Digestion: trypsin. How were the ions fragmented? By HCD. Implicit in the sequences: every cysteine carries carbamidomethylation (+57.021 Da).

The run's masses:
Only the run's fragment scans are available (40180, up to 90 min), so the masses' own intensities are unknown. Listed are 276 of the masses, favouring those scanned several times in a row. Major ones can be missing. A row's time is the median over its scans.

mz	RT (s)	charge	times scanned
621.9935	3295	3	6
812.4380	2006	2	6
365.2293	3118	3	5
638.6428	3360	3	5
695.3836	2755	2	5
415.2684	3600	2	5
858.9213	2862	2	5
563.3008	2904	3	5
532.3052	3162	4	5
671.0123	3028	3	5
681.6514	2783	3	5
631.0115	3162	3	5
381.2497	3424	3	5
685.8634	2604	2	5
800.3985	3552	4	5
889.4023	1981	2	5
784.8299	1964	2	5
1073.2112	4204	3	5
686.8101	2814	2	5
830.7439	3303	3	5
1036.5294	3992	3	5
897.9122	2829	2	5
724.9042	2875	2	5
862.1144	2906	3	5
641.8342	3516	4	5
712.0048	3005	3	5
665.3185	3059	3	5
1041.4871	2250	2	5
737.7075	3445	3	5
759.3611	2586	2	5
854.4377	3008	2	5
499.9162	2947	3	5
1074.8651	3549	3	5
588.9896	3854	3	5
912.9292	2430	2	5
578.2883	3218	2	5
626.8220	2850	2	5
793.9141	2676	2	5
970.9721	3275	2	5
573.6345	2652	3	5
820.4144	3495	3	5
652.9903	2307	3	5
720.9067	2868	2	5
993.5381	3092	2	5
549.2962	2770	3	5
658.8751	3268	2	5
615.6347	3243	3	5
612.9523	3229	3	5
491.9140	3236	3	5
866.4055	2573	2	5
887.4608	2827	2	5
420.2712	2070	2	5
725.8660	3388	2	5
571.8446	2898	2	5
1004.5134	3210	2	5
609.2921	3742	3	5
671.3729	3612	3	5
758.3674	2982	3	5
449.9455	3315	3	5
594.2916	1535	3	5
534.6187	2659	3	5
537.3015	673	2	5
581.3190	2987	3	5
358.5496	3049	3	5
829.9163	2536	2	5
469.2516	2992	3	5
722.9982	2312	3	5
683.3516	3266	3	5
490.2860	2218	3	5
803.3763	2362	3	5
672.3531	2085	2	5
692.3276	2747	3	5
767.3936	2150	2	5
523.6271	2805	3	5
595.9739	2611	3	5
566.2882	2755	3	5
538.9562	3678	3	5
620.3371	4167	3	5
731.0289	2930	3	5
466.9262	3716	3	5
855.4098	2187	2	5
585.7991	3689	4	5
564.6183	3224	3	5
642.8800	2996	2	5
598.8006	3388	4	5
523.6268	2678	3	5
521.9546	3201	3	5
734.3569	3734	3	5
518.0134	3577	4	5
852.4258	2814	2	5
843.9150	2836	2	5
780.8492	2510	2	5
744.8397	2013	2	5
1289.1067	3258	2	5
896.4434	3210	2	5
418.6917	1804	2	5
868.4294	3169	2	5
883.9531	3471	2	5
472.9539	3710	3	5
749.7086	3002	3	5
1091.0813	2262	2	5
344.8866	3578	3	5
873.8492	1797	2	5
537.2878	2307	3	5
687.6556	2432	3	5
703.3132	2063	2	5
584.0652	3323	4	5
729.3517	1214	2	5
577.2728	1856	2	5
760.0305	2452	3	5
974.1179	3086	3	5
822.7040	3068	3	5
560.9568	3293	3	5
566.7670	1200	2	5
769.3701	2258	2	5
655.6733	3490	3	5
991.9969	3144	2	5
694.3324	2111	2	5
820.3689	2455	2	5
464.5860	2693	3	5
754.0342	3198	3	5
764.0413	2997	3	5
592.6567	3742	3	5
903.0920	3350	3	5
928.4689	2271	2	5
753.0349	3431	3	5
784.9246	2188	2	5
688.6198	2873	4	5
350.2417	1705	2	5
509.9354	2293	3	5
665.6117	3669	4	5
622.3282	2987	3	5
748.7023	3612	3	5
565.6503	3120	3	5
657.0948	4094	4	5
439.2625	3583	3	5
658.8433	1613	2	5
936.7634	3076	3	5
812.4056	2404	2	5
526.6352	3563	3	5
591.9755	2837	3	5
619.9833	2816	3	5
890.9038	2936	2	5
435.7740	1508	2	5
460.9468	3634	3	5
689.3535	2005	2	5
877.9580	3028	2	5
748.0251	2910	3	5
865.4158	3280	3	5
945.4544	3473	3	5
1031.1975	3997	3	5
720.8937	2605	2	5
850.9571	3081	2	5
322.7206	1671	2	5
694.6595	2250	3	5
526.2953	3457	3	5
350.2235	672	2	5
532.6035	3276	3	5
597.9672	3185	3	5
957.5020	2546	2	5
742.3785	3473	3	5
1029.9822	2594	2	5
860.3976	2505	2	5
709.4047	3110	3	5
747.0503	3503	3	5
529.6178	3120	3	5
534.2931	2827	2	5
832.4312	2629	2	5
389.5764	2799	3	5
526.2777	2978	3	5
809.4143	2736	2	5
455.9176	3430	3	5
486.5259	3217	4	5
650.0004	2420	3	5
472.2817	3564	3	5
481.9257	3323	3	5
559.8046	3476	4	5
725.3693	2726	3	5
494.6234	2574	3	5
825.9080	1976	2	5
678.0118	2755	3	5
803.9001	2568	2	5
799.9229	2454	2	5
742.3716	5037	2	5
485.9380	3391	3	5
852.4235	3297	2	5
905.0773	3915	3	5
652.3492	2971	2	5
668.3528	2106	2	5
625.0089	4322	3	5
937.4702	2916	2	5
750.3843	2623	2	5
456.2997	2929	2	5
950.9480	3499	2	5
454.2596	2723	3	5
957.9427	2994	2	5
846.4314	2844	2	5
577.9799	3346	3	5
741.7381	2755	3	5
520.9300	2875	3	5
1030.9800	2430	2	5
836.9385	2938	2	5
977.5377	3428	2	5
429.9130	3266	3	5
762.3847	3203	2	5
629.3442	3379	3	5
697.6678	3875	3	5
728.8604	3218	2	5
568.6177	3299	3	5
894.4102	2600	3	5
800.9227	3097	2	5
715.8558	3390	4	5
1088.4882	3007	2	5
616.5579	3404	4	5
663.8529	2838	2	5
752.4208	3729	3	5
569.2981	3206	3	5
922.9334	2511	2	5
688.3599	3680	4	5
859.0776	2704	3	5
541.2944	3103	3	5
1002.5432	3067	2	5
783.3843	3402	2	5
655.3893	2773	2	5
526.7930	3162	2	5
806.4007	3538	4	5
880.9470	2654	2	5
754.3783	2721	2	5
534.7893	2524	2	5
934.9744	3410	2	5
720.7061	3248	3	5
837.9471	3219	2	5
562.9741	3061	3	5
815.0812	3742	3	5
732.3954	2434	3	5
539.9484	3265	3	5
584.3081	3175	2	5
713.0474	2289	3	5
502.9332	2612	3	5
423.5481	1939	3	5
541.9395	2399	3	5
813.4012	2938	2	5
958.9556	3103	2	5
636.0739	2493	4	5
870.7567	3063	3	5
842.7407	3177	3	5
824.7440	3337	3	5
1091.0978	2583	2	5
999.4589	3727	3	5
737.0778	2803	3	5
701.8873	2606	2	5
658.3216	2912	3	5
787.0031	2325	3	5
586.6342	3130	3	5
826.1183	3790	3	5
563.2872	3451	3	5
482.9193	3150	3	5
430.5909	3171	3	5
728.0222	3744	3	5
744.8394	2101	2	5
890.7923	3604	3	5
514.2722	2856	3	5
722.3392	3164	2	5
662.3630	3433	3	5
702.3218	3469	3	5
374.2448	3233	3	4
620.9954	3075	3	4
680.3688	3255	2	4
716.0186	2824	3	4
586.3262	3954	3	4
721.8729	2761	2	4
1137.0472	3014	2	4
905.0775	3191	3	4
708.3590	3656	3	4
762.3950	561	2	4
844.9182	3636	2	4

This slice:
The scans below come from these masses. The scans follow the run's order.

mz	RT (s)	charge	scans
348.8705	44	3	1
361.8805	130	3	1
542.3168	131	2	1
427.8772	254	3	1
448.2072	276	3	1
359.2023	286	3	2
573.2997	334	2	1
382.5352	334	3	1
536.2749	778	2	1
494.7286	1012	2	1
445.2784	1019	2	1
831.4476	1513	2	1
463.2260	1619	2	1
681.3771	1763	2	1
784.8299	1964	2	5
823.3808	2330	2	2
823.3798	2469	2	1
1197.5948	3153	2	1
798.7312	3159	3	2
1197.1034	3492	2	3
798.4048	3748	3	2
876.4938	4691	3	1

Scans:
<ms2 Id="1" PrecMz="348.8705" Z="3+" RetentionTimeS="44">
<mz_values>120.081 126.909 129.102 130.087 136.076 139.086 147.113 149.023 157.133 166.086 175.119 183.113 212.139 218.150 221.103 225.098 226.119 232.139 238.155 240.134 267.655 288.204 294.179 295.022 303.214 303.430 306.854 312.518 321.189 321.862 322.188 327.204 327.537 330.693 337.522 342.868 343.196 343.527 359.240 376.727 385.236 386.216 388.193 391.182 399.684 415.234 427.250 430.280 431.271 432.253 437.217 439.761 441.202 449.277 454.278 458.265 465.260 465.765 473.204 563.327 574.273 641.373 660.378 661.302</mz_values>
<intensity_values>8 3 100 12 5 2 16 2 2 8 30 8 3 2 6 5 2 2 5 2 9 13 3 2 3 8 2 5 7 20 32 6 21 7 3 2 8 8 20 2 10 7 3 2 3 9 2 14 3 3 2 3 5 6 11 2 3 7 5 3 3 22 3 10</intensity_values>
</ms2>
Proposed sequence: M[+15.9949]KKPNAAIR
Probability: 0.99
Identified fragments:
m/z 175.119: y1
m/z 212.139: b2-CH4SO
m/z 288.204: y2
m/z 321.189: y6^2+
m/z 327.537: precursor-CH4SO^3+
m/z 342.868: precursor-H2O^3+
m/z 343.196: precursor-NH3^3+
m/z 359.240: y3
m/z 376.727: y7-NH3^2+
m/z 385.236: y7^2+
m/z 386.216: b3-H2O
m/z 430.280: y4
m/z 449.277: y8^2+
m/z 641.373: y6

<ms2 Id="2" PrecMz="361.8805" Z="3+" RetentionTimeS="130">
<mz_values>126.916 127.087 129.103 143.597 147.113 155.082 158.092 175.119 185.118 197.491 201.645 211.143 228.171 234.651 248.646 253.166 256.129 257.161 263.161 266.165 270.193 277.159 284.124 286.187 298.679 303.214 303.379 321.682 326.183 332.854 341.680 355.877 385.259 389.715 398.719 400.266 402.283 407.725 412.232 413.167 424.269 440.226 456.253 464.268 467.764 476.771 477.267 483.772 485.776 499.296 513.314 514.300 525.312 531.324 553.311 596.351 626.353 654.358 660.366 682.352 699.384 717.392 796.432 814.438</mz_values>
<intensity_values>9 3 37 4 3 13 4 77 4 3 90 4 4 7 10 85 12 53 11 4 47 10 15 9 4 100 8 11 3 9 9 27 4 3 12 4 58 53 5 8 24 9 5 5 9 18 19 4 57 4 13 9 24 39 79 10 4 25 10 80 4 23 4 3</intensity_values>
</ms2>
Proposed sequence: IRPGEEVKR
Probability: 0.99
Identified fragments:
m/z 127.087: b2-NH3^2+
m/z 143.597: y2-NH3^2+
m/z 155.082: internal-PG
m/z 158.092: y1-NH3
m/z 175.119: y1
m/z 201.645: y3^2+
m/z 228.171: internal-VK
m/z 253.166: b2-NH3
m/z 257.161: y4-H2O^2+
m/z 266.165: y4^2+
m/z 270.193: b2
m/z 277.159: b5^2+
m/z 284.124: internal-PGE
m/z 286.187: y2-NH3
m/z 303.214: y2
m/z 321.682: y5-H2O^2+
m/z 341.680: b6^2+
m/z 355.877: precursor-H2O^3+
m/z 385.259: y3-NH3
m/z 398.719: y7-H2O^2+
m/z 402.283: y3
m/z 407.725: y7^2+
m/z 413.167: internal-PGEE
m/z 424.269: b4
m/z 440.226: internal-RPGE
m/z 476.771: y8-H2O^2+
m/z 477.267: y8-NH3^2+
m/z 485.776: y8^2+
m/z 513.314: y4-H2O
m/z 514.300: y4-NH3
m/z 525.312: a5
m/z 531.324: y4
m/z 553.311: b5
m/z 654.358: a6
m/z 660.366: y5
m/z 682.352: b6
m/z 699.384: y6-H2O
m/z 717.392: y6
m/z 796.432: y7-H2O
m/z 814.438: y7

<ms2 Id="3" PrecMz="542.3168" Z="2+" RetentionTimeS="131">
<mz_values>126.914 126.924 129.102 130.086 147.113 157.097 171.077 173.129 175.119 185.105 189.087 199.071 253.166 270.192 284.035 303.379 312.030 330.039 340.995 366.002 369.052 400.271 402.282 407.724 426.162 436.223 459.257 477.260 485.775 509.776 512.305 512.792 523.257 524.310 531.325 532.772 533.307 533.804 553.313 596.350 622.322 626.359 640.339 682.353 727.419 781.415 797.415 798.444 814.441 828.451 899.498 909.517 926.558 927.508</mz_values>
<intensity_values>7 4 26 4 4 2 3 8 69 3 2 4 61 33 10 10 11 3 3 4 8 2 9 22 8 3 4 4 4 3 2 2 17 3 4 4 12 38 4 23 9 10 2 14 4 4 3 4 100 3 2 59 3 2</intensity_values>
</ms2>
The same neutral mass as scan 2, in a different charge state and at about the same time. Recurring here: scan 2's b5, b6, y1, y3, y4, y7, y7^2+ and y8^2+.
Proposed sequence: IRPGEEVKR
Probability: 0.99
Identified fragments:
m/z 175.119: y1
m/z 253.166: b2-NH3
m/z 270.192: b2
m/z 402.282: y3
m/z 407.724: y7^2+
m/z 477.260: y8-NH3^2+
m/z 485.775: y8^2+
m/z 531.325: y4
m/z 533.307: precursor-H2O^2+
m/z 533.804: precursor-NH3^2+
m/z 553.313: b5
m/z 682.353: b6
m/z 781.415: b7
m/z 797.415: y7-NH3
m/z 814.441: y7
m/z 909.517: b8

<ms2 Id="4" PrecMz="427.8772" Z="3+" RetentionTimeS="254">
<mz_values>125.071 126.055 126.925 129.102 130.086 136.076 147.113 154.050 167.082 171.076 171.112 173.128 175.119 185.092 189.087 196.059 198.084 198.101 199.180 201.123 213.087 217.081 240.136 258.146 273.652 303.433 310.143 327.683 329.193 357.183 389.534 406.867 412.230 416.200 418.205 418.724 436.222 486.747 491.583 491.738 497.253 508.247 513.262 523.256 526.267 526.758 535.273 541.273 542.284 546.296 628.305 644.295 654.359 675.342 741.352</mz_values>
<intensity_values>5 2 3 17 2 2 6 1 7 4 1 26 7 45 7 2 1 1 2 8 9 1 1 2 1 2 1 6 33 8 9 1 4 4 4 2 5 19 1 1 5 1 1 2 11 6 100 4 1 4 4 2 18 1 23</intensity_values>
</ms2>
Proposed sequence: DPPTSRPSDGPR
Probability: 0.85
Identified fragments:
m/z 171.076: internal-TS-H2O
m/z 175.119: y1
m/z 185.092: a2
m/z 189.087: internal-TS
m/z 213.087: b2
m/z 310.143: b3
m/z 329.193: y3
m/z 357.183: y10^3+
m/z 389.534: y11^3+
m/z 436.222: y8^2+
m/z 486.747: y9^2+
m/z 526.267: y10-H2O^2+
m/z 526.758: y10-NH3^2+
m/z 535.273: y10^2+
m/z 628.305: y6

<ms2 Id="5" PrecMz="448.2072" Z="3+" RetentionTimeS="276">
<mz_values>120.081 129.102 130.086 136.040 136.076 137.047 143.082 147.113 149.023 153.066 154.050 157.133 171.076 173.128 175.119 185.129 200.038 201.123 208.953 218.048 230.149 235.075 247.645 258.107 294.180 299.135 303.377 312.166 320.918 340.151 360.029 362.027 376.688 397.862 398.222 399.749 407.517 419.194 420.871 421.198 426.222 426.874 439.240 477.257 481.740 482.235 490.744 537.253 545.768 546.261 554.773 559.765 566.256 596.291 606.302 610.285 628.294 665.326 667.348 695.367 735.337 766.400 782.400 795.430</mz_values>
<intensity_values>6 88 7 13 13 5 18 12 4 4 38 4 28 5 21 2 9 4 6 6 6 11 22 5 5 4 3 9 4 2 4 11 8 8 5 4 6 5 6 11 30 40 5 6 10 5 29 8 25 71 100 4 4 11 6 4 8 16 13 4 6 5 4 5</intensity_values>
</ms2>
Proposed sequence: SM[+15.9949]QEVEEYRR
Probability: 0.99
Identified fragments:
m/z 136.076: imm. Y
m/z 171.076: b2-CH4SO
m/z 175.119: y1
m/z 235.075: b2
m/z 247.645: y3^2+
m/z 258.107: internal-QE
m/z 299.135: b3-CH4SO
m/z 312.166: y4^2+
m/z 376.688: y5^2+
m/z 419.194: y9^3+
m/z 426.222: y6^2+
m/z 426.874: precursor-CH4SO^3+
m/z 477.257: y3-NH3
m/z 481.740: y7-H2O^2+
m/z 482.235: y7-NH3^2+
m/z 490.744: y7^2+
m/z 545.768: y8-H2O^2+
m/z 546.261: y8-NH3^2+
m/z 554.773: y8^2+
m/z 596.291: y9-CH4SO^2+
m/z 606.302: y4-NH3
m/z 628.294: y9^2+
m/z 735.337: y5-NH3

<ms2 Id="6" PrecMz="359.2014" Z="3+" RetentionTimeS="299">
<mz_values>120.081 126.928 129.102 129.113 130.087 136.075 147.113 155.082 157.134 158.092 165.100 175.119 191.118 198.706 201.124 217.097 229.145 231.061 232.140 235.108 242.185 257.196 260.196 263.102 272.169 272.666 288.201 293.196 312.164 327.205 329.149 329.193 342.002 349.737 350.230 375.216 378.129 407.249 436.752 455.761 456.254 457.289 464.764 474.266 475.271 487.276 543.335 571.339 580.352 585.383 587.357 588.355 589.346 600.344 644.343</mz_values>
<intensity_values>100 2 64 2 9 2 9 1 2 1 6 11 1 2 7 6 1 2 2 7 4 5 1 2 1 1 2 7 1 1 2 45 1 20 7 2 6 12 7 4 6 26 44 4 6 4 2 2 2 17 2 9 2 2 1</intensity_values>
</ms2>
Proposed sequence: FDDIKKPGR
Probability: 0.99
Identified fragments:
m/z 120.081: imm. F
m/z 129.113: imm. R
m/z 155.082: internal-PG
m/z 158.092: y1-NH3
m/z 165.100: y3^2+
m/z 175.119: y1
m/z 229.145: y4^2+
m/z 231.061: internal-DD
m/z 232.140: y2
m/z 235.108: a2
m/z 242.185: internal-IK
m/z 257.196: internal-KK
m/z 263.102: b2
m/z 293.196: y5^2+
m/z 312.164: y3-NH3
m/z 329.193: y3
m/z 349.737: y6^2+
m/z 378.129: b3
m/z 407.249: y7^2+
m/z 455.761: y8-H2O^2+
m/z 456.254: y8-NH3^2+
m/z 457.289: y4
m/z 464.764: y8^2+
m/z 585.383: y5

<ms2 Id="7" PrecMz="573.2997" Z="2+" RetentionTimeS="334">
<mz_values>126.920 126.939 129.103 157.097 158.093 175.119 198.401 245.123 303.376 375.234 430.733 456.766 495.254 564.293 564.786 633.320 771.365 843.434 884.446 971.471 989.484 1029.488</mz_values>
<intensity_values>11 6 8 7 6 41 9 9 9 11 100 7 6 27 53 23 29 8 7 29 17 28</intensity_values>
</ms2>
Proposed sequence: VGEAREELSR
Probability: 0.99
Identified fragments:
m/z 129.103: a2
m/z 157.097: b2
m/z 158.093: y1-NH3
m/z 175.119: y1
m/z 245.123: y2-NH3
m/z 375.234: y3
m/z 430.733: y7^2+
m/z 495.254: y8^2+
m/z 564.293: precursor-H2O^2+
m/z 564.786: precursor-NH3^2+
m/z 633.320: y5
m/z 771.365: b7
m/z 843.434: y7-NH3
m/z 884.446: b8
m/z 971.471: b9
m/z 1029.488: y9-NH3

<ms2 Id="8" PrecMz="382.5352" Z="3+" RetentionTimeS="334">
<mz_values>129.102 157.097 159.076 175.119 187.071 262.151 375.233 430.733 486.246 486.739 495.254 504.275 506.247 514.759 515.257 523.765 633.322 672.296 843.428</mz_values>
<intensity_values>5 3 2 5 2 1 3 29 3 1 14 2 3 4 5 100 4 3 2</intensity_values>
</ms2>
Same neutral mass as scan 7, in a different charge state and at about the same time. Recurring here: scan 7's b2, y1, y3, y5, y7^2+ and y8^2+.
Proposed sequence: VGEAREELSR
Probability: 0.99
Identified fragments:
m/z 129.102: a2
m/z 157.097: b2
m/z 159.076: internal-GE-CO
m/z 175.119: y1
m/z 187.071: internal-GE
m/z 262.151: y2
m/z 375.233: y3
m/z 430.733: y7^2+
m/z 486.246: b9^2+
m/z 486.739: y8-NH3^2+
m/z 495.254: y8^2+
m/z 504.275: y4
m/z 514.759: y9-H2O^2+
m/z 515.257: y9-NH3^2+
m/z 523.765: y9^2+
m/z 633.322: y5
m/z 843.428: y7-NH3

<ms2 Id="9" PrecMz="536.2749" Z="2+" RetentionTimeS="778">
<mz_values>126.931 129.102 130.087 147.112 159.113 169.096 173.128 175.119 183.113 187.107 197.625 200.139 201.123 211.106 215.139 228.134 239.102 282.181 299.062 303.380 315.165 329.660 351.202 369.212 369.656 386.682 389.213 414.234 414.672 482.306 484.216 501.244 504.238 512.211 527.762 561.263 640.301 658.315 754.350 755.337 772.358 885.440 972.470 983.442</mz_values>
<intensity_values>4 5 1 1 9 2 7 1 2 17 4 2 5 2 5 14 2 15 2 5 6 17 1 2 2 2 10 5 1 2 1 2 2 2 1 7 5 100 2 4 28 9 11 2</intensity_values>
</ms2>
Proposed sequence: VSLNPGDGGGAK
Probability: 0.99
Identified fragments:
m/z 129.102: y1-H2O
m/z 130.087: y1-NH3
m/z 147.112: y1
m/z 159.113: a2
m/z 169.096: b2-H2O
m/z 187.107: b2
m/z 200.139: y2-H2O
m/z 201.123: y2-NH3
m/z 228.134: internal-LN
m/z 282.181: b3-H2O
m/z 315.165: y4-NH3
m/z 329.660: y8^2+
m/z 386.682: y9^2+
m/z 389.213: y5
m/z 414.234: b4
m/z 504.238: y6
m/z 527.762: precursor-NH3^2+
m/z 561.263: y7
m/z 640.301: y8-H2O
m/z 658.315: y8
m/z 754.350: y9-H2O
m/z 755.337: y9-NH3
m/z 772.358: y9
m/z 885.440: y10
m/z 972.470: y11

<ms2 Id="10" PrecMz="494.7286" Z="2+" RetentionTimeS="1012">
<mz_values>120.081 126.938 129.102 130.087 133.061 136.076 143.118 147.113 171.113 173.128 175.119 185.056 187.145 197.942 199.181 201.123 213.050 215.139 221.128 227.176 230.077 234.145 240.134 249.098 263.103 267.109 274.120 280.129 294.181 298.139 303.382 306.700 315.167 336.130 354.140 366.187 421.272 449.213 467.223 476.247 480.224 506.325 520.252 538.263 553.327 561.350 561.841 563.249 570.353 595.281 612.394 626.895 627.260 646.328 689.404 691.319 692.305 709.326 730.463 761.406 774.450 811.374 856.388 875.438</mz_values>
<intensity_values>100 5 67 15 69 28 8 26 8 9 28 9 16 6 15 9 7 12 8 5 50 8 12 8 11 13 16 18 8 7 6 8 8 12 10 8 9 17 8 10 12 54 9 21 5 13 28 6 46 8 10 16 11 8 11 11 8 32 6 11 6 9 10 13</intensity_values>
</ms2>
Proposed sequence: EHSLAGNFN
Probability: 0.99
Identified fragments:
m/z 120.081: imm. F
m/z 133.061: y1
m/z 249.098: b2-H2O
m/z 263.103: y2-NH3
m/z 267.109: b2
m/z 280.129: y2
m/z 336.130: b3-H2O
m/z 354.140: b3
m/z 449.213: b4-H2O
m/z 467.223: b4
m/z 520.252: b5-H2O
m/z 538.263: b5
m/z 595.281: b6
m/z 691.319: b7-H2O
m/z 692.305: b7-NH3
m/z 709.326: b7
m/z 856.388: b8

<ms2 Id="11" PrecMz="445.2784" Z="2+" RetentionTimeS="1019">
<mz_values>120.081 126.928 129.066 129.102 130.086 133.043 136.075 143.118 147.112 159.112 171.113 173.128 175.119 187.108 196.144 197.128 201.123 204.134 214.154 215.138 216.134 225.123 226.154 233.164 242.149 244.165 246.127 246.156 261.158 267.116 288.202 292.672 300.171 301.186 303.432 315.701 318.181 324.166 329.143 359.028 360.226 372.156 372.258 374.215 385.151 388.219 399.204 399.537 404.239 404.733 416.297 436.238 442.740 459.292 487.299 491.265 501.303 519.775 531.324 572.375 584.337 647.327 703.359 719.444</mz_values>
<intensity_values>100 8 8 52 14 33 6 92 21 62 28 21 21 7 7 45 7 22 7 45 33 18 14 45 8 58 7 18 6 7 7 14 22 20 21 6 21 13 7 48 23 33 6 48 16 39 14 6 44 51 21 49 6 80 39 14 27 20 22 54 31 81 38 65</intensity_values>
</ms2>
Proposed sequence: GLFISKPK
Probability: 0.95
Identified fragments:
m/z 120.081: imm. F
m/z 129.102: y1-H2O
m/z 130.086: y1-NH3
m/z 143.118: a2
m/z 147.112: y1
m/z 171.113: b2
m/z 226.154: y2-H2O
m/z 244.165: y2
m/z 300.171: b3-H2O
m/z 318.181: b3
m/z 360.226: y6^2+
m/z 372.258: y3
m/z 459.292: y4
m/z 572.375: y5
m/z 719.444: y6

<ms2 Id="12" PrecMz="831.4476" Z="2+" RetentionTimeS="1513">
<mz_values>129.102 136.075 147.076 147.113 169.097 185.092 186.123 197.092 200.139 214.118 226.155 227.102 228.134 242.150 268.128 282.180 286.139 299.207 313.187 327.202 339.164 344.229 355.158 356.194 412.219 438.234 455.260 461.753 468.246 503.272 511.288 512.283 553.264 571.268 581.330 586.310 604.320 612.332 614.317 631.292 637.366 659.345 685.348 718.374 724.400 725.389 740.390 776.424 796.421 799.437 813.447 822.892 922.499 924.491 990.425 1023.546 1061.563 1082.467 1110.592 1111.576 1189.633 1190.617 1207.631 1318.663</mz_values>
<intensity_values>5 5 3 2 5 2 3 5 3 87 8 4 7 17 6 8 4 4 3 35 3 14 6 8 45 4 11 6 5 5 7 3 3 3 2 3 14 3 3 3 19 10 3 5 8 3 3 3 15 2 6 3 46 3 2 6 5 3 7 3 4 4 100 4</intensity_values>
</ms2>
Proposed sequence: VNIQPSTPTSPKPPAQ
Probability: 0.99
Identified fragments:
m/z 147.076: y1
m/z 169.097: internal-PA
m/z 185.092: internal-PS
m/z 186.123: a2
m/z 197.092: b2-NH3
m/z 200.139: internal-NI-CO
m/z 214.118: b2
m/z 226.155: internal-PK
m/z 228.134: internal-NI
m/z 242.150: internal-IQ
m/z 268.128: internal-PST-H2O
m/z 286.139: internal-PST
m/z 299.207: a3
m/z 313.187: internal-SPK
m/z 327.202: b3
m/z 356.194: internal-NIQ
m/z 412.219: y4
m/z 438.234: b4-NH3
m/z 455.260: b4
m/z 461.753: y9^2+
m/z 503.272: y10-H2O^2+
m/z 511.288: internal-PTSPK
m/z 571.268: internal-PSTPTS
m/z 604.320: y12^2+
m/z 637.366: y6
m/z 659.345: y13-H2O^2+
m/z 724.400: y7
m/z 740.390: b7
m/z 922.499: y9
m/z 1023.546: y10
m/z 1207.631: y12
m/z 1318.663: y13-NH3

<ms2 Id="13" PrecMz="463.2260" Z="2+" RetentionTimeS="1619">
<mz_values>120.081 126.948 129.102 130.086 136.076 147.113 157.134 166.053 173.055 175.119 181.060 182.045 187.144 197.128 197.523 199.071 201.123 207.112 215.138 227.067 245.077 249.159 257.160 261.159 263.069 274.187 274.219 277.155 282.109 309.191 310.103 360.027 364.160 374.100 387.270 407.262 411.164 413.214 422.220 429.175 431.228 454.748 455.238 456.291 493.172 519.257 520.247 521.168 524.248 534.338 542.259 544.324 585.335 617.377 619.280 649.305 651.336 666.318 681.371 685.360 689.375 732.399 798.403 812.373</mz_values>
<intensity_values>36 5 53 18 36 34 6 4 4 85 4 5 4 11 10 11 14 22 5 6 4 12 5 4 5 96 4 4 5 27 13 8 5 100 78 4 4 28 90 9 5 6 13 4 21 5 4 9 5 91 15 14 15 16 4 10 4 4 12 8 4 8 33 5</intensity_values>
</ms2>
Proposed sequence: EDM[+15.9949]FLVR
Probability: 0.99
Identified fragments:
m/z 120.081: imm. F
m/z 175.119: y1
m/z 227.067: b2-H2O
m/z 245.077: b2
m/z 257.160: y2-NH3
m/z 261.159: internal-FL
m/z 263.069: internal-DM[+15.9949]
m/z 274.187: y2
m/z 374.100: b3-H2O
m/z 387.270: y3
m/z 431.228: precursor-CH4SO^2+
m/z 521.168: b4-H2O
m/z 534.338: y4
m/z 617.377: y5-CH4SO
m/z 681.371: y5
m/z 732.399: y6-CH4SO

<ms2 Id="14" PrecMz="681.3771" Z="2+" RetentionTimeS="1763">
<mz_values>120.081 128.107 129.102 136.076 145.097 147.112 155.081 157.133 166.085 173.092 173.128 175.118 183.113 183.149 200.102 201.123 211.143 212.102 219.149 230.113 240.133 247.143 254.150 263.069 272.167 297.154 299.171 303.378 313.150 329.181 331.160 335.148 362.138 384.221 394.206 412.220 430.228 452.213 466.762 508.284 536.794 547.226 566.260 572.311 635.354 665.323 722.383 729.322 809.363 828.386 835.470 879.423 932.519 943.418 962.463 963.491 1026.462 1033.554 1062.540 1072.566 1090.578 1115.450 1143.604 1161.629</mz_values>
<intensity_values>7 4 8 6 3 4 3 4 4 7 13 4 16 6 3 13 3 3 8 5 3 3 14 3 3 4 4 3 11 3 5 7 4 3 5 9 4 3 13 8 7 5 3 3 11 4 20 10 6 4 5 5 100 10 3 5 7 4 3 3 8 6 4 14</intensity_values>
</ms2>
Proposed sequence: VTAGTPISPTVYR
Probability: 0.99
Identified fragments:
m/z 136.076: imm. Y
m/z 145.097: internal-TA-CO
m/z 155.081: internal-TA-H2O
m/z 173.092: internal-TA
m/z 173.128: a2
m/z 175.118: y1
m/z 183.113: b2-H2O
m/z 183.149: internal-PI-CO
m/z 201.123: b2
m/z 211.143: internal-PI
m/z 212.102: internal-TAG-H2O
m/z 230.113: internal-TAG
m/z 254.150: b3-H2O
m/z 329.181: b4
m/z 331.160: internal-TAGT
m/z 412.220: b5-H2O
m/z 430.228: b5
m/z 466.762: y8^2+
m/z 508.284: y9-H2O^2+
m/z 536.794: y10-H2O^2+
m/z 572.311: y11-H2O^2+
m/z 635.354: y5
m/z 722.383: y6
m/z 835.470: y7
m/z 932.519: y8
m/z 1033.554: y9
m/z 1072.566: y10-H2O
m/z 1090.578: y10
m/z 1143.604: y11-H2O
m/z 1161.629: y11

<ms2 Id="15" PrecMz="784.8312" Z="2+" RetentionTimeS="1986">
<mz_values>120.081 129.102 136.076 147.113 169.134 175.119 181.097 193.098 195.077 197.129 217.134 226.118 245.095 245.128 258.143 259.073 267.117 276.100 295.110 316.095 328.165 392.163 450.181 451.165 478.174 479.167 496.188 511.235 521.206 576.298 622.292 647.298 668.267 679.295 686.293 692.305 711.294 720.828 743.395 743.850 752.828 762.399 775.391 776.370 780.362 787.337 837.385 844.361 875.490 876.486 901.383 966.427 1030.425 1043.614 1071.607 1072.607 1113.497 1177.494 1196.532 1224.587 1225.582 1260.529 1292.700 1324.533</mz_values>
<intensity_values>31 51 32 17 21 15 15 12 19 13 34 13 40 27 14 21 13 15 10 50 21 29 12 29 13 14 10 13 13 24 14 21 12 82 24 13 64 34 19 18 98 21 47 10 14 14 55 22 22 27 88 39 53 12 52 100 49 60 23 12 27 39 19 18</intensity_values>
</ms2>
Proposed sequence: FPM[+15.9949]FEGGTGGYM[+15.9949]SR
Probability: 0.99
Identified fragments:
m/z 120.081: imm. F
m/z 136.076: imm. Y
m/z 175.119: y1
m/z 217.134: a2
m/z 245.128: b2
m/z 328.165: b3-CH4SO
m/z 392.163: b3
m/z 521.206: internal-PM[+15.9949]FE
m/z 622.292: y6-CH4SO
m/z 679.295: y13-CH4SO^2+
m/z 686.293: y6
m/z 711.294: y13^2+
m/z 752.828: precursor-CH4SO^2+
m/z 780.362: y8-CH4SO
m/z 787.337: y7
m/z 837.385: y9-CH4SO
m/z 844.361: y8
m/z 901.383: y9
m/z 966.427: y10-CH4SO
m/z 1030.425: y10
m/z 1113.497: y11-CH4SO
m/z 1177.494: y11
m/z 1260.529: y12-CH4SO
m/z 1324.533: y12
Probable second peptide in the scan: QM[+15.9949]GYPVLSVTAEQK (2+, m/z 783.90): y1 147.113, b2 276.100, b4 496.188, y5 576.298, b6 692.305, y7 762.399, y10 1071.607

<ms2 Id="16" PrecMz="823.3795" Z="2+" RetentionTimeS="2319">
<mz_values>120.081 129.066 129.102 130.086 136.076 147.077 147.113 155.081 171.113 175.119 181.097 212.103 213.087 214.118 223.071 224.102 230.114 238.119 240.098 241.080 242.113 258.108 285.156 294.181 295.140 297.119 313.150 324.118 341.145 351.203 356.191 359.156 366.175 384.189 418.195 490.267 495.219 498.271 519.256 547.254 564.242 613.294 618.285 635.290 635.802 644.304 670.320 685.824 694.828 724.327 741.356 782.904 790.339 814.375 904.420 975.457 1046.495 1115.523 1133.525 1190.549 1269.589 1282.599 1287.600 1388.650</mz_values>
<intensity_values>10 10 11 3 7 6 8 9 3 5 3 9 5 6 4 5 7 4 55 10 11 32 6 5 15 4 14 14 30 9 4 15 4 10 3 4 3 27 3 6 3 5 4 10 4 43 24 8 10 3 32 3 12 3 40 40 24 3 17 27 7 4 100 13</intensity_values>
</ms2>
Proposed sequence: EQTPGSAAYAGDFGFK
Probability: 0.99
Identified fragments:
m/z 120.081: imm. F
m/z 129.066: internal-AG
m/z 129.102: y1-H2O
m/z 130.086: y1-NH3
m/z 136.076: imm. Y
m/z 147.113: y1
m/z 155.081: internal-PG
m/z 224.102: internal-PGS-H2O
m/z 230.114: a2
m/z 240.098: b2-H2O
m/z 241.080: b2-NH3
m/z 242.113: internal-PGS
m/z 258.108: b2
m/z 294.181: y2
m/z 313.150: internal-PGSA
m/z 341.145: b3-H2O
m/z 351.203: y3
m/z 359.156: b3
m/z 384.189: internal-QTPG
m/z 495.219: b5-H2O
m/z 498.271: y4
m/z 547.254: internal-PGSAAY
m/z 613.294: y5
m/z 644.304: y13^2+
m/z 670.320: y6
m/z 685.824: y14-H2O^2+
m/z 694.828: y14^2+
m/z 724.327: b8-H2O
m/z 741.356: y7
m/z 814.375: precursor-H2O^2+
m/z 904.420: y8
m/z 975.457: y9
m/z 1046.495: y10
m/z 1115.523: y11-H2O
m/z 1133.525: y11
m/z 1190.549: y12
m/z 1269.589: y13-H2O
m/z 1287.600: y13
m/z 1388.650: y14

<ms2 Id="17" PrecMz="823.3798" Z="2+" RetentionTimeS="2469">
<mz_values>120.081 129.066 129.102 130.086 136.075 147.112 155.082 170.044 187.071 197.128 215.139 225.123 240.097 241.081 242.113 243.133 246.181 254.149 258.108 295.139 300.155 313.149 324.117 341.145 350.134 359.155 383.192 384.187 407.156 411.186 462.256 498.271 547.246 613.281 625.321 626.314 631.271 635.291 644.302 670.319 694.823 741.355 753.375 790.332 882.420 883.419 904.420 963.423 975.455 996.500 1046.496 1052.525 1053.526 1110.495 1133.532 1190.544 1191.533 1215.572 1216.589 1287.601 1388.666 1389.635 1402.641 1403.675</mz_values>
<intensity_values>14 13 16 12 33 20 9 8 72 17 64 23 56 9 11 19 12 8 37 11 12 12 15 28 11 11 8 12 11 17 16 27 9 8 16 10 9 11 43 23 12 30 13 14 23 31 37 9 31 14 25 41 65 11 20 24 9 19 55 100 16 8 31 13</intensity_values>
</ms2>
The same precursor as scan 16, but 3 min later. The peaks in common include that scan's y8, y9, y10, y11, y12, y13, y13^2+ and y14^2+.
Proposed sequence: EQTPGSAAYAGDFGFK
Probability: 0.99
Identified fragments:
m/z 120.081: imm. F
m/z 129.066: internal-AG
m/z 129.102: y1-H2O
m/z 130.086: y1-NH3
m/z 136.075: imm. Y
m/z 147.112: y1
m/z 155.082: internal-PG
m/z 240.097: b2-H2O
m/z 241.081: b2-NH3
m/z 242.113: internal-PGS
m/z 258.108: b2
m/z 313.149: internal-PGSA
m/z 341.145: b3-H2O
m/z 359.155: b3
m/z 384.187: internal-QTPG
m/z 407.156: internal-YAGD
m/z 498.271: y4
m/z 635.291: y13-H2O^2+
m/z 644.302: y13^2+
m/z 670.319: y6
m/z 694.823: y14^2+
m/z 741.355: y7
m/z 904.420: y8
m/z 975.455: y9
m/z 1046.496: y10
m/z 1133.532: y11
m/z 1190.544: y12
m/z 1287.601: y13

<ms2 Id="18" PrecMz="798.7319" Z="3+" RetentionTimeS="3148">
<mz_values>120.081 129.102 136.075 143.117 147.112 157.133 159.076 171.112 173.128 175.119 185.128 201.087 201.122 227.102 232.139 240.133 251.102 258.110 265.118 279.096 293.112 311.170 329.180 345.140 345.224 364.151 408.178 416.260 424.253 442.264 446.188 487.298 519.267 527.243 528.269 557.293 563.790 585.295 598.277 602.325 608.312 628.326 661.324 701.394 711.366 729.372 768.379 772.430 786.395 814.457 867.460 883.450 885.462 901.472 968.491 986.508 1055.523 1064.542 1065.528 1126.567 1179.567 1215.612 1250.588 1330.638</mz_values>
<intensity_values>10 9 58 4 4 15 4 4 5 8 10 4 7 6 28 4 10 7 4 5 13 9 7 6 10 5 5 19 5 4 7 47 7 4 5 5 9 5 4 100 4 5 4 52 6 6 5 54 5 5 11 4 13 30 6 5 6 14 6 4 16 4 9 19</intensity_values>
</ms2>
Proposed sequence: AIGSIDATGVTSAADYEAVN[+0.9840]AAIGR
Probability: 0.99
Identified fragments:
m/z 136.075: imm. Y
m/z 143.117: internal-IG-CO
m/z 157.133: a2
m/z 159.076: internal-TG
m/z 171.112: internal-IG
m/z 173.128: internal-SI-CO
m/z 175.119: y1
m/z 185.128: b2
m/z 201.087: internal-EA
m/z 201.122: internal-SI
m/z 232.139: y2
m/z 251.102: internal-DY-CO
m/z 258.110: internal-AAD
m/z 265.118: internal-YE-CO
m/z 279.096: internal-DY
m/z 293.112: internal-YE
m/z 311.170: b4-H2O
m/z 329.180: b4
m/z 345.140: internal-DATG
m/z 345.224: y3
m/z 364.151: internal-YEA
m/z 416.260: y4
m/z 424.253: b5-H2O
m/z 442.264: b5
m/z 487.298: y5
m/z 557.293: b6
m/z 585.295: y6-NH3
m/z 602.325: y6
m/z 628.326: b7
m/z 661.324: y13^2+
m/z 701.394: y7
m/z 711.366: b8-H2O
m/z 729.372: b8
m/z 768.379: b9-H2O
m/z 772.430: y8
m/z 786.395: b9
m/z 867.460: b10-H2O
m/z 883.450: y9-H2O
m/z 885.462: b10
m/z 901.472: y9
m/z 968.491: b11-H2O
m/z 986.508: b11
m/z 1055.523: b12-H2O
m/z 1064.542: y10
m/z 1126.567: b13-H2O
m/z 1179.567: y11
m/z 1215.612: b14
m/z 1250.588: y12
m/z 1330.638: b15

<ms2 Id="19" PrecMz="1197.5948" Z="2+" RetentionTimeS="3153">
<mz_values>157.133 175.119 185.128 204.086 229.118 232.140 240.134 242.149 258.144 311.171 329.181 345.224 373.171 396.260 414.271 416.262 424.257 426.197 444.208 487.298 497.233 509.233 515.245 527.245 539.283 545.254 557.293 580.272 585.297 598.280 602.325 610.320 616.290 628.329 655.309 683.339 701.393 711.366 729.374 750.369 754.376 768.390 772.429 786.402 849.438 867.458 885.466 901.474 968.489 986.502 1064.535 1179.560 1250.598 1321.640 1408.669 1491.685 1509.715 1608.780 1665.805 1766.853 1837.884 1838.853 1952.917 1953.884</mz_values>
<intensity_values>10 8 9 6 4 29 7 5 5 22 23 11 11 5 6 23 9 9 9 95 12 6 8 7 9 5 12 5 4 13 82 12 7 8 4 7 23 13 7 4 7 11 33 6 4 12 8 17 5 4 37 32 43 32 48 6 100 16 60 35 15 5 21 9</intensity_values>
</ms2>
The same neutral mass as scan 18, in a different charge state and at about the same time. Shared peaks include scan 18's y5, y6, y7, y8, y9, y10, y11 and y12.
Proposed sequence: AIGSIDATGVTSAADYEAVN[+0.9840]AAIGR
Probability: 0.99
Identified fragments:
m/z 157.133: a2
m/z 175.119: y1
m/z 185.128: b2
m/z 229.118: internal-ID
m/z 232.140: y2
m/z 240.134: internal-IGS-H2O
m/z 242.149: b3
m/z 258.144: internal-IGS
m/z 311.171: b4-H2O
m/z 329.181: b4
m/z 345.224: y3
m/z 373.171: internal-GSID
m/z 416.262: y4
m/z 424.257: b5-H2O
m/z 487.298: y5
m/z 539.283: b6-H2O
m/z 557.293: b6
m/z 585.297: y6-NH3
m/z 602.325: y6
m/z 610.320: b7-H2O
m/z 628.329: b7
m/z 701.393: y7
m/z 711.366: b8-H2O
m/z 729.374: b8
m/z 768.390: b9-H2O
m/z 772.429: y8
m/z 786.402: b9
m/z 867.458: b10-H2O
m/z 885.466: b10
m/z 901.474: y9
m/z 1064.535: y10
m/z 1179.560: y11
m/z 1250.598: y12
m/z 1321.640: y13
m/z 1408.669: y14
m/z 1509.715: y15
m/z 1608.780: y16
m/z 1665.805: y17
m/z 1766.853: y18
m/z 1837.884: y19
m/z 1952.917: y20

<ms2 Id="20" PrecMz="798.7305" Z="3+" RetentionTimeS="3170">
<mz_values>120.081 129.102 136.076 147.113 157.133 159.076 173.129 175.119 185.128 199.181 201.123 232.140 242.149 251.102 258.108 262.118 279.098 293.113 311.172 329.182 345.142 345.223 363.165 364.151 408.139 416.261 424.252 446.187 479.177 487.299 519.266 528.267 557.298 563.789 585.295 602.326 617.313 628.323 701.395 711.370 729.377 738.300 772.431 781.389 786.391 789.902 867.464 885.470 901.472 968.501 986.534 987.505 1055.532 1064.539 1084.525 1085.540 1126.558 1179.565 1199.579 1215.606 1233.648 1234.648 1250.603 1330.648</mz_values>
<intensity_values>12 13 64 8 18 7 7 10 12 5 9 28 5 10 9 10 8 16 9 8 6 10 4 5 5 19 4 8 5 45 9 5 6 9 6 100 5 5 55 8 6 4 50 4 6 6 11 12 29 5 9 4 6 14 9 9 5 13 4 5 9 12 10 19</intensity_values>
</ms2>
Same precursor as scan 18 and at about the same time. The peaks in common include scan 18's y5, y6, y7, y8, y9, y10, y11 and y12.
Proposed sequence: AIGSIDATGVTSAADYEAVN[+0.9840]AAIGR
Probability: 0.99
Identified fragments:
m/z 136.076: imm. Y
m/z 157.133: a2
m/z 159.076: internal-TG
m/z 173.129: internal-SI-CO
m/z 175.119: y1
m/z 185.128: b2
m/z 201.123: internal-SI
m/z 232.140: y2
m/z 242.149: b3
m/z 251.102: internal-DY-CO
m/z 258.108: internal-AAD
m/z 279.098: internal-DY
m/z 293.113: internal-YE
m/z 311.172: b4-H2O
m/z 329.182: b4
m/z 345.142: internal-DATG
m/z 345.223: y3
m/z 364.151: internal-YEA
m/z 408.139: internal-DYE
m/z 416.261: y4
m/z 424.252: b5-H2O
m/z 479.177: internal-ADYE
m/z 487.299: y5
m/z 557.298: b6
m/z 585.295: y6-NH3
m/z 602.326: y6
m/z 628.323: b7
m/z 701.395: y7
m/z 711.370: b8-H2O
m/z 729.377: b8
m/z 772.431: y8
m/z 786.391: b9
m/z 867.464: b10-H2O
m/z 885.470: b10
m/z 901.472: y9
m/z 968.501: b11-H2O
m/z 1055.532: b12-H2O
m/z 1064.539: y10
m/z 1179.565: y11
m/z 1250.603: y12
m/z 1330.648: b15

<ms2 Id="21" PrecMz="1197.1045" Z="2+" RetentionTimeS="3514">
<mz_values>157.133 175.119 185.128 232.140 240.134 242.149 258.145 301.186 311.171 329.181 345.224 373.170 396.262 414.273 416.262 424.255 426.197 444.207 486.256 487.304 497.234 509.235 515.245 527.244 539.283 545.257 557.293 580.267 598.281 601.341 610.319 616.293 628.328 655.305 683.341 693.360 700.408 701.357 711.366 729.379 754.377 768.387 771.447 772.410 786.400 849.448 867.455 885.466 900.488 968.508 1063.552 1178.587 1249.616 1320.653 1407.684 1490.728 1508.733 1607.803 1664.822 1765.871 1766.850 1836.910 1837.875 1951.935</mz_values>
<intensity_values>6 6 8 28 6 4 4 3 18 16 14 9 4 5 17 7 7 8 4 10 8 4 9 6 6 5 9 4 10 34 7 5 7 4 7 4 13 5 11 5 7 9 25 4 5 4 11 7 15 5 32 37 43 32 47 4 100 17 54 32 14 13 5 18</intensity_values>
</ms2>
Relative to scan 20, the neutral mass is about 0.98 Da lighter. Recurring here: scan 20's b7, b8, b9, b10, y1, y2, y3 and y4. Moved by the same mass: that scan's y6 to 601.341, y7 to 700.408, y8 to 771.447, y9 to 900.488, y10 to 1063.552.
Proposed sequence: AIGSIDATGVTSAADYEAVNAAIGR
Probability: 0.99
Identified fragments:
m/z 157.133: a2
m/z 175.119: y1
m/z 185.128: b2
m/z 232.140: y2
m/z 240.134: internal-IGS-H2O
m/z 242.149: b3
m/z 258.145: internal-IGS
m/z 301.186: a4
m/z 311.171: b4-H2O
m/z 329.181: b4
m/z 345.224: y3
m/z 373.170: internal-GSID
m/z 416.262: y4
m/z 424.255: b5-H2O
m/z 539.283: b6-H2O
m/z 557.293: b6
m/z 601.341: y6
m/z 610.319: b7-H2O
m/z 628.328: b7
m/z 700.408: y7
m/z 711.366: b8-H2O
m/z 729.379: b8
m/z 768.387: b9-H2O
m/z 771.447: y8
m/z 786.400: b9
m/z 867.455: b10-H2O
m/z 885.466: b10
m/z 900.488: y9
m/z 968.508: b11-H2O
m/z 1063.552: y10
m/z 1178.587: y11
m/z 1249.616: y12
m/z 1320.653: y13
m/z 1407.684: y14
m/z 1490.728: y15-H2O
m/z 1508.733: y15
m/z 1607.803: y16
m/z 1664.822: y17
m/z 1765.871: y18
m/z 1836.910: y19
m/z 1951.935: y20

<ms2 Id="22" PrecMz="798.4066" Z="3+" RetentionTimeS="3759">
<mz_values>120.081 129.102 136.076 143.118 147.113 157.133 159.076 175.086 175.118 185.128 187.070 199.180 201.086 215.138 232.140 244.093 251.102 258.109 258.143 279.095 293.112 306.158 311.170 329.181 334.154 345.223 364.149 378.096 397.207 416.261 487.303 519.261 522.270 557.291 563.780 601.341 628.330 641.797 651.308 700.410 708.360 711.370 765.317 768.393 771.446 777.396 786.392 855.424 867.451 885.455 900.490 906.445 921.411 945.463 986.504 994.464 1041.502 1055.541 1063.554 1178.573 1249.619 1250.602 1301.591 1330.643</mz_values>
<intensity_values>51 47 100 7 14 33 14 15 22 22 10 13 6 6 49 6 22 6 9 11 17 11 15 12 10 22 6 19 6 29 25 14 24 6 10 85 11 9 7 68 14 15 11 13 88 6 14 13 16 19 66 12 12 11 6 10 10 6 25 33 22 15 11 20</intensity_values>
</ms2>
Same neutral mass as scan 21, at another charge, but 4 min later. Recurring here: scan 21's y4, y6, y7, y8, y9, y10, y11 and y12.
Proposed sequence: AIGSIDATGVTSAADYEAVNAAIGR
Probability: 0.99
Identified fragments:
m/z 136.076: imm. Y
m/z 157.133: a2
m/z 159.076: internal-TG
m/z 175.118: y1
m/z 185.128: b2
m/z 187.070: internal-DA
m/z 201.086: internal-EA
m/z 232.140: y2
m/z 251.102: internal-DY-CO
m/z 258.109: internal-AAD
m/z 258.143: internal-IGS
m/z 279.095: internal-DY
m/z 293.112: internal-YE
m/z 311.170: b4-H2O
m/z 329.181: b4
m/z 345.223: y3
m/z 364.149: internal-YEA
m/z 416.261: y4
m/z 487.303: y5
m/z 557.291: b6
m/z 601.341: y6
m/z 628.330: b7
m/z 700.410: y7
m/z 711.370: b8-H2O
m/z 768.393: b9-H2O
m/z 771.446: y8
m/z 786.392: b9
m/z 867.451: b10-H2O
m/z 885.455: b10
m/z 900.490: y9
m/z 986.504: b11
m/z 1055.541: b12-H2O
m/z 1063.554: y10
m/z 1178.573: y11
m/z 1249.619: y12
m/z 1330.643: b15

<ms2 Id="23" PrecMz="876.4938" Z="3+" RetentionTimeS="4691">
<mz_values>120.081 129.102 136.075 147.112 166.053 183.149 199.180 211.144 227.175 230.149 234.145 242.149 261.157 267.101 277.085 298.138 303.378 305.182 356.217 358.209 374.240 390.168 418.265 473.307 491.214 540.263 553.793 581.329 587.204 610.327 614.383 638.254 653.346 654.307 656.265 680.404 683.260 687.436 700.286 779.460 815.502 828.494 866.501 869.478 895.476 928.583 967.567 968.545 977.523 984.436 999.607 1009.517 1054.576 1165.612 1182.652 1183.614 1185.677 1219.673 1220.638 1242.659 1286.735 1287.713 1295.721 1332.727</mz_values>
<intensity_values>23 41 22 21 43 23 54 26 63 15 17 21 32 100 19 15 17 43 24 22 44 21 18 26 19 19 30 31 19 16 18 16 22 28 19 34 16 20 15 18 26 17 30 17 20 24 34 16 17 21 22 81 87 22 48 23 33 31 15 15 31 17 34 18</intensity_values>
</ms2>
Proposed sequence: LLEPEALENPLLLQSTSVVYIASK
Probability: 0.99
Identified fragments:
m/z 129.102: y1-H2O
m/z 136.075: imm. Y
m/z 147.112: y1
m/z 183.149: internal-PL-CO
m/z 199.180: a2
m/z 211.144: internal-PL
m/z 227.175: b2
m/z 234.145: y2
m/z 242.149: internal-LQ
m/z 298.138: internal-PEA
m/z 305.182: y3
m/z 356.217: b3
m/z 418.265: y4
m/z 540.263: internal-PEALE
m/z 581.329: y5
m/z 653.346: b6
m/z 654.307: internal-PEALEN
m/z 779.460: y7
m/z 866.501: y8
m/z 895.476: b8
m/z 1009.517: b9
m/z 1054.576: y10
m/z 1165.612: y11-NH3
m/z 1295.721: y12
m/z 1332.727: b12

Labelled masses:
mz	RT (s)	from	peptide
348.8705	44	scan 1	M[+15.9949]KKPNAAIR
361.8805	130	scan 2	IRPGEEVKR
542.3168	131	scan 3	IRPGEEVKR
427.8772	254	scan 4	DPPTSRPSDGPR
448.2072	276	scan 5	SM[+15.9949]QEVEEYRR
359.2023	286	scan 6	FDDIKKPGR
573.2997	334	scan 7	VGEAREELSR
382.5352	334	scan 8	VGEAREELSR
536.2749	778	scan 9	VSLNPGDGGGAK
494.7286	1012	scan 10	EHSLAGNFN
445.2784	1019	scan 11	GLFISKPK
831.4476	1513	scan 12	VNIQPSTPTSPKPPAQ
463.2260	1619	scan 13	EDM[+15.9949]FLVR
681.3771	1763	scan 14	VTAGTPISPTVYR
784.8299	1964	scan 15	FPM[+15.9949]FEGGTGGYM[+15.9949]SR
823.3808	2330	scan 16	EQTPGSAAYAGDFGFK
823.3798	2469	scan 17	EQTPGSAAYAGDFGFK
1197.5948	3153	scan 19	AIGSIDATGVTSAADYEAVN[+0.9840]AAIGR
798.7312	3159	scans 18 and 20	AIGSIDATGVTSAADYEAVN[+0.9840]AAIGR
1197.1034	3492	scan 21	AIGSIDATGVTSAADYEAVNAAIGR
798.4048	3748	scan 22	AIGSIDATGVTSAADYEAVNAAIGR
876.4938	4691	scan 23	LLEPEALENPLLLQSTSVVYIASK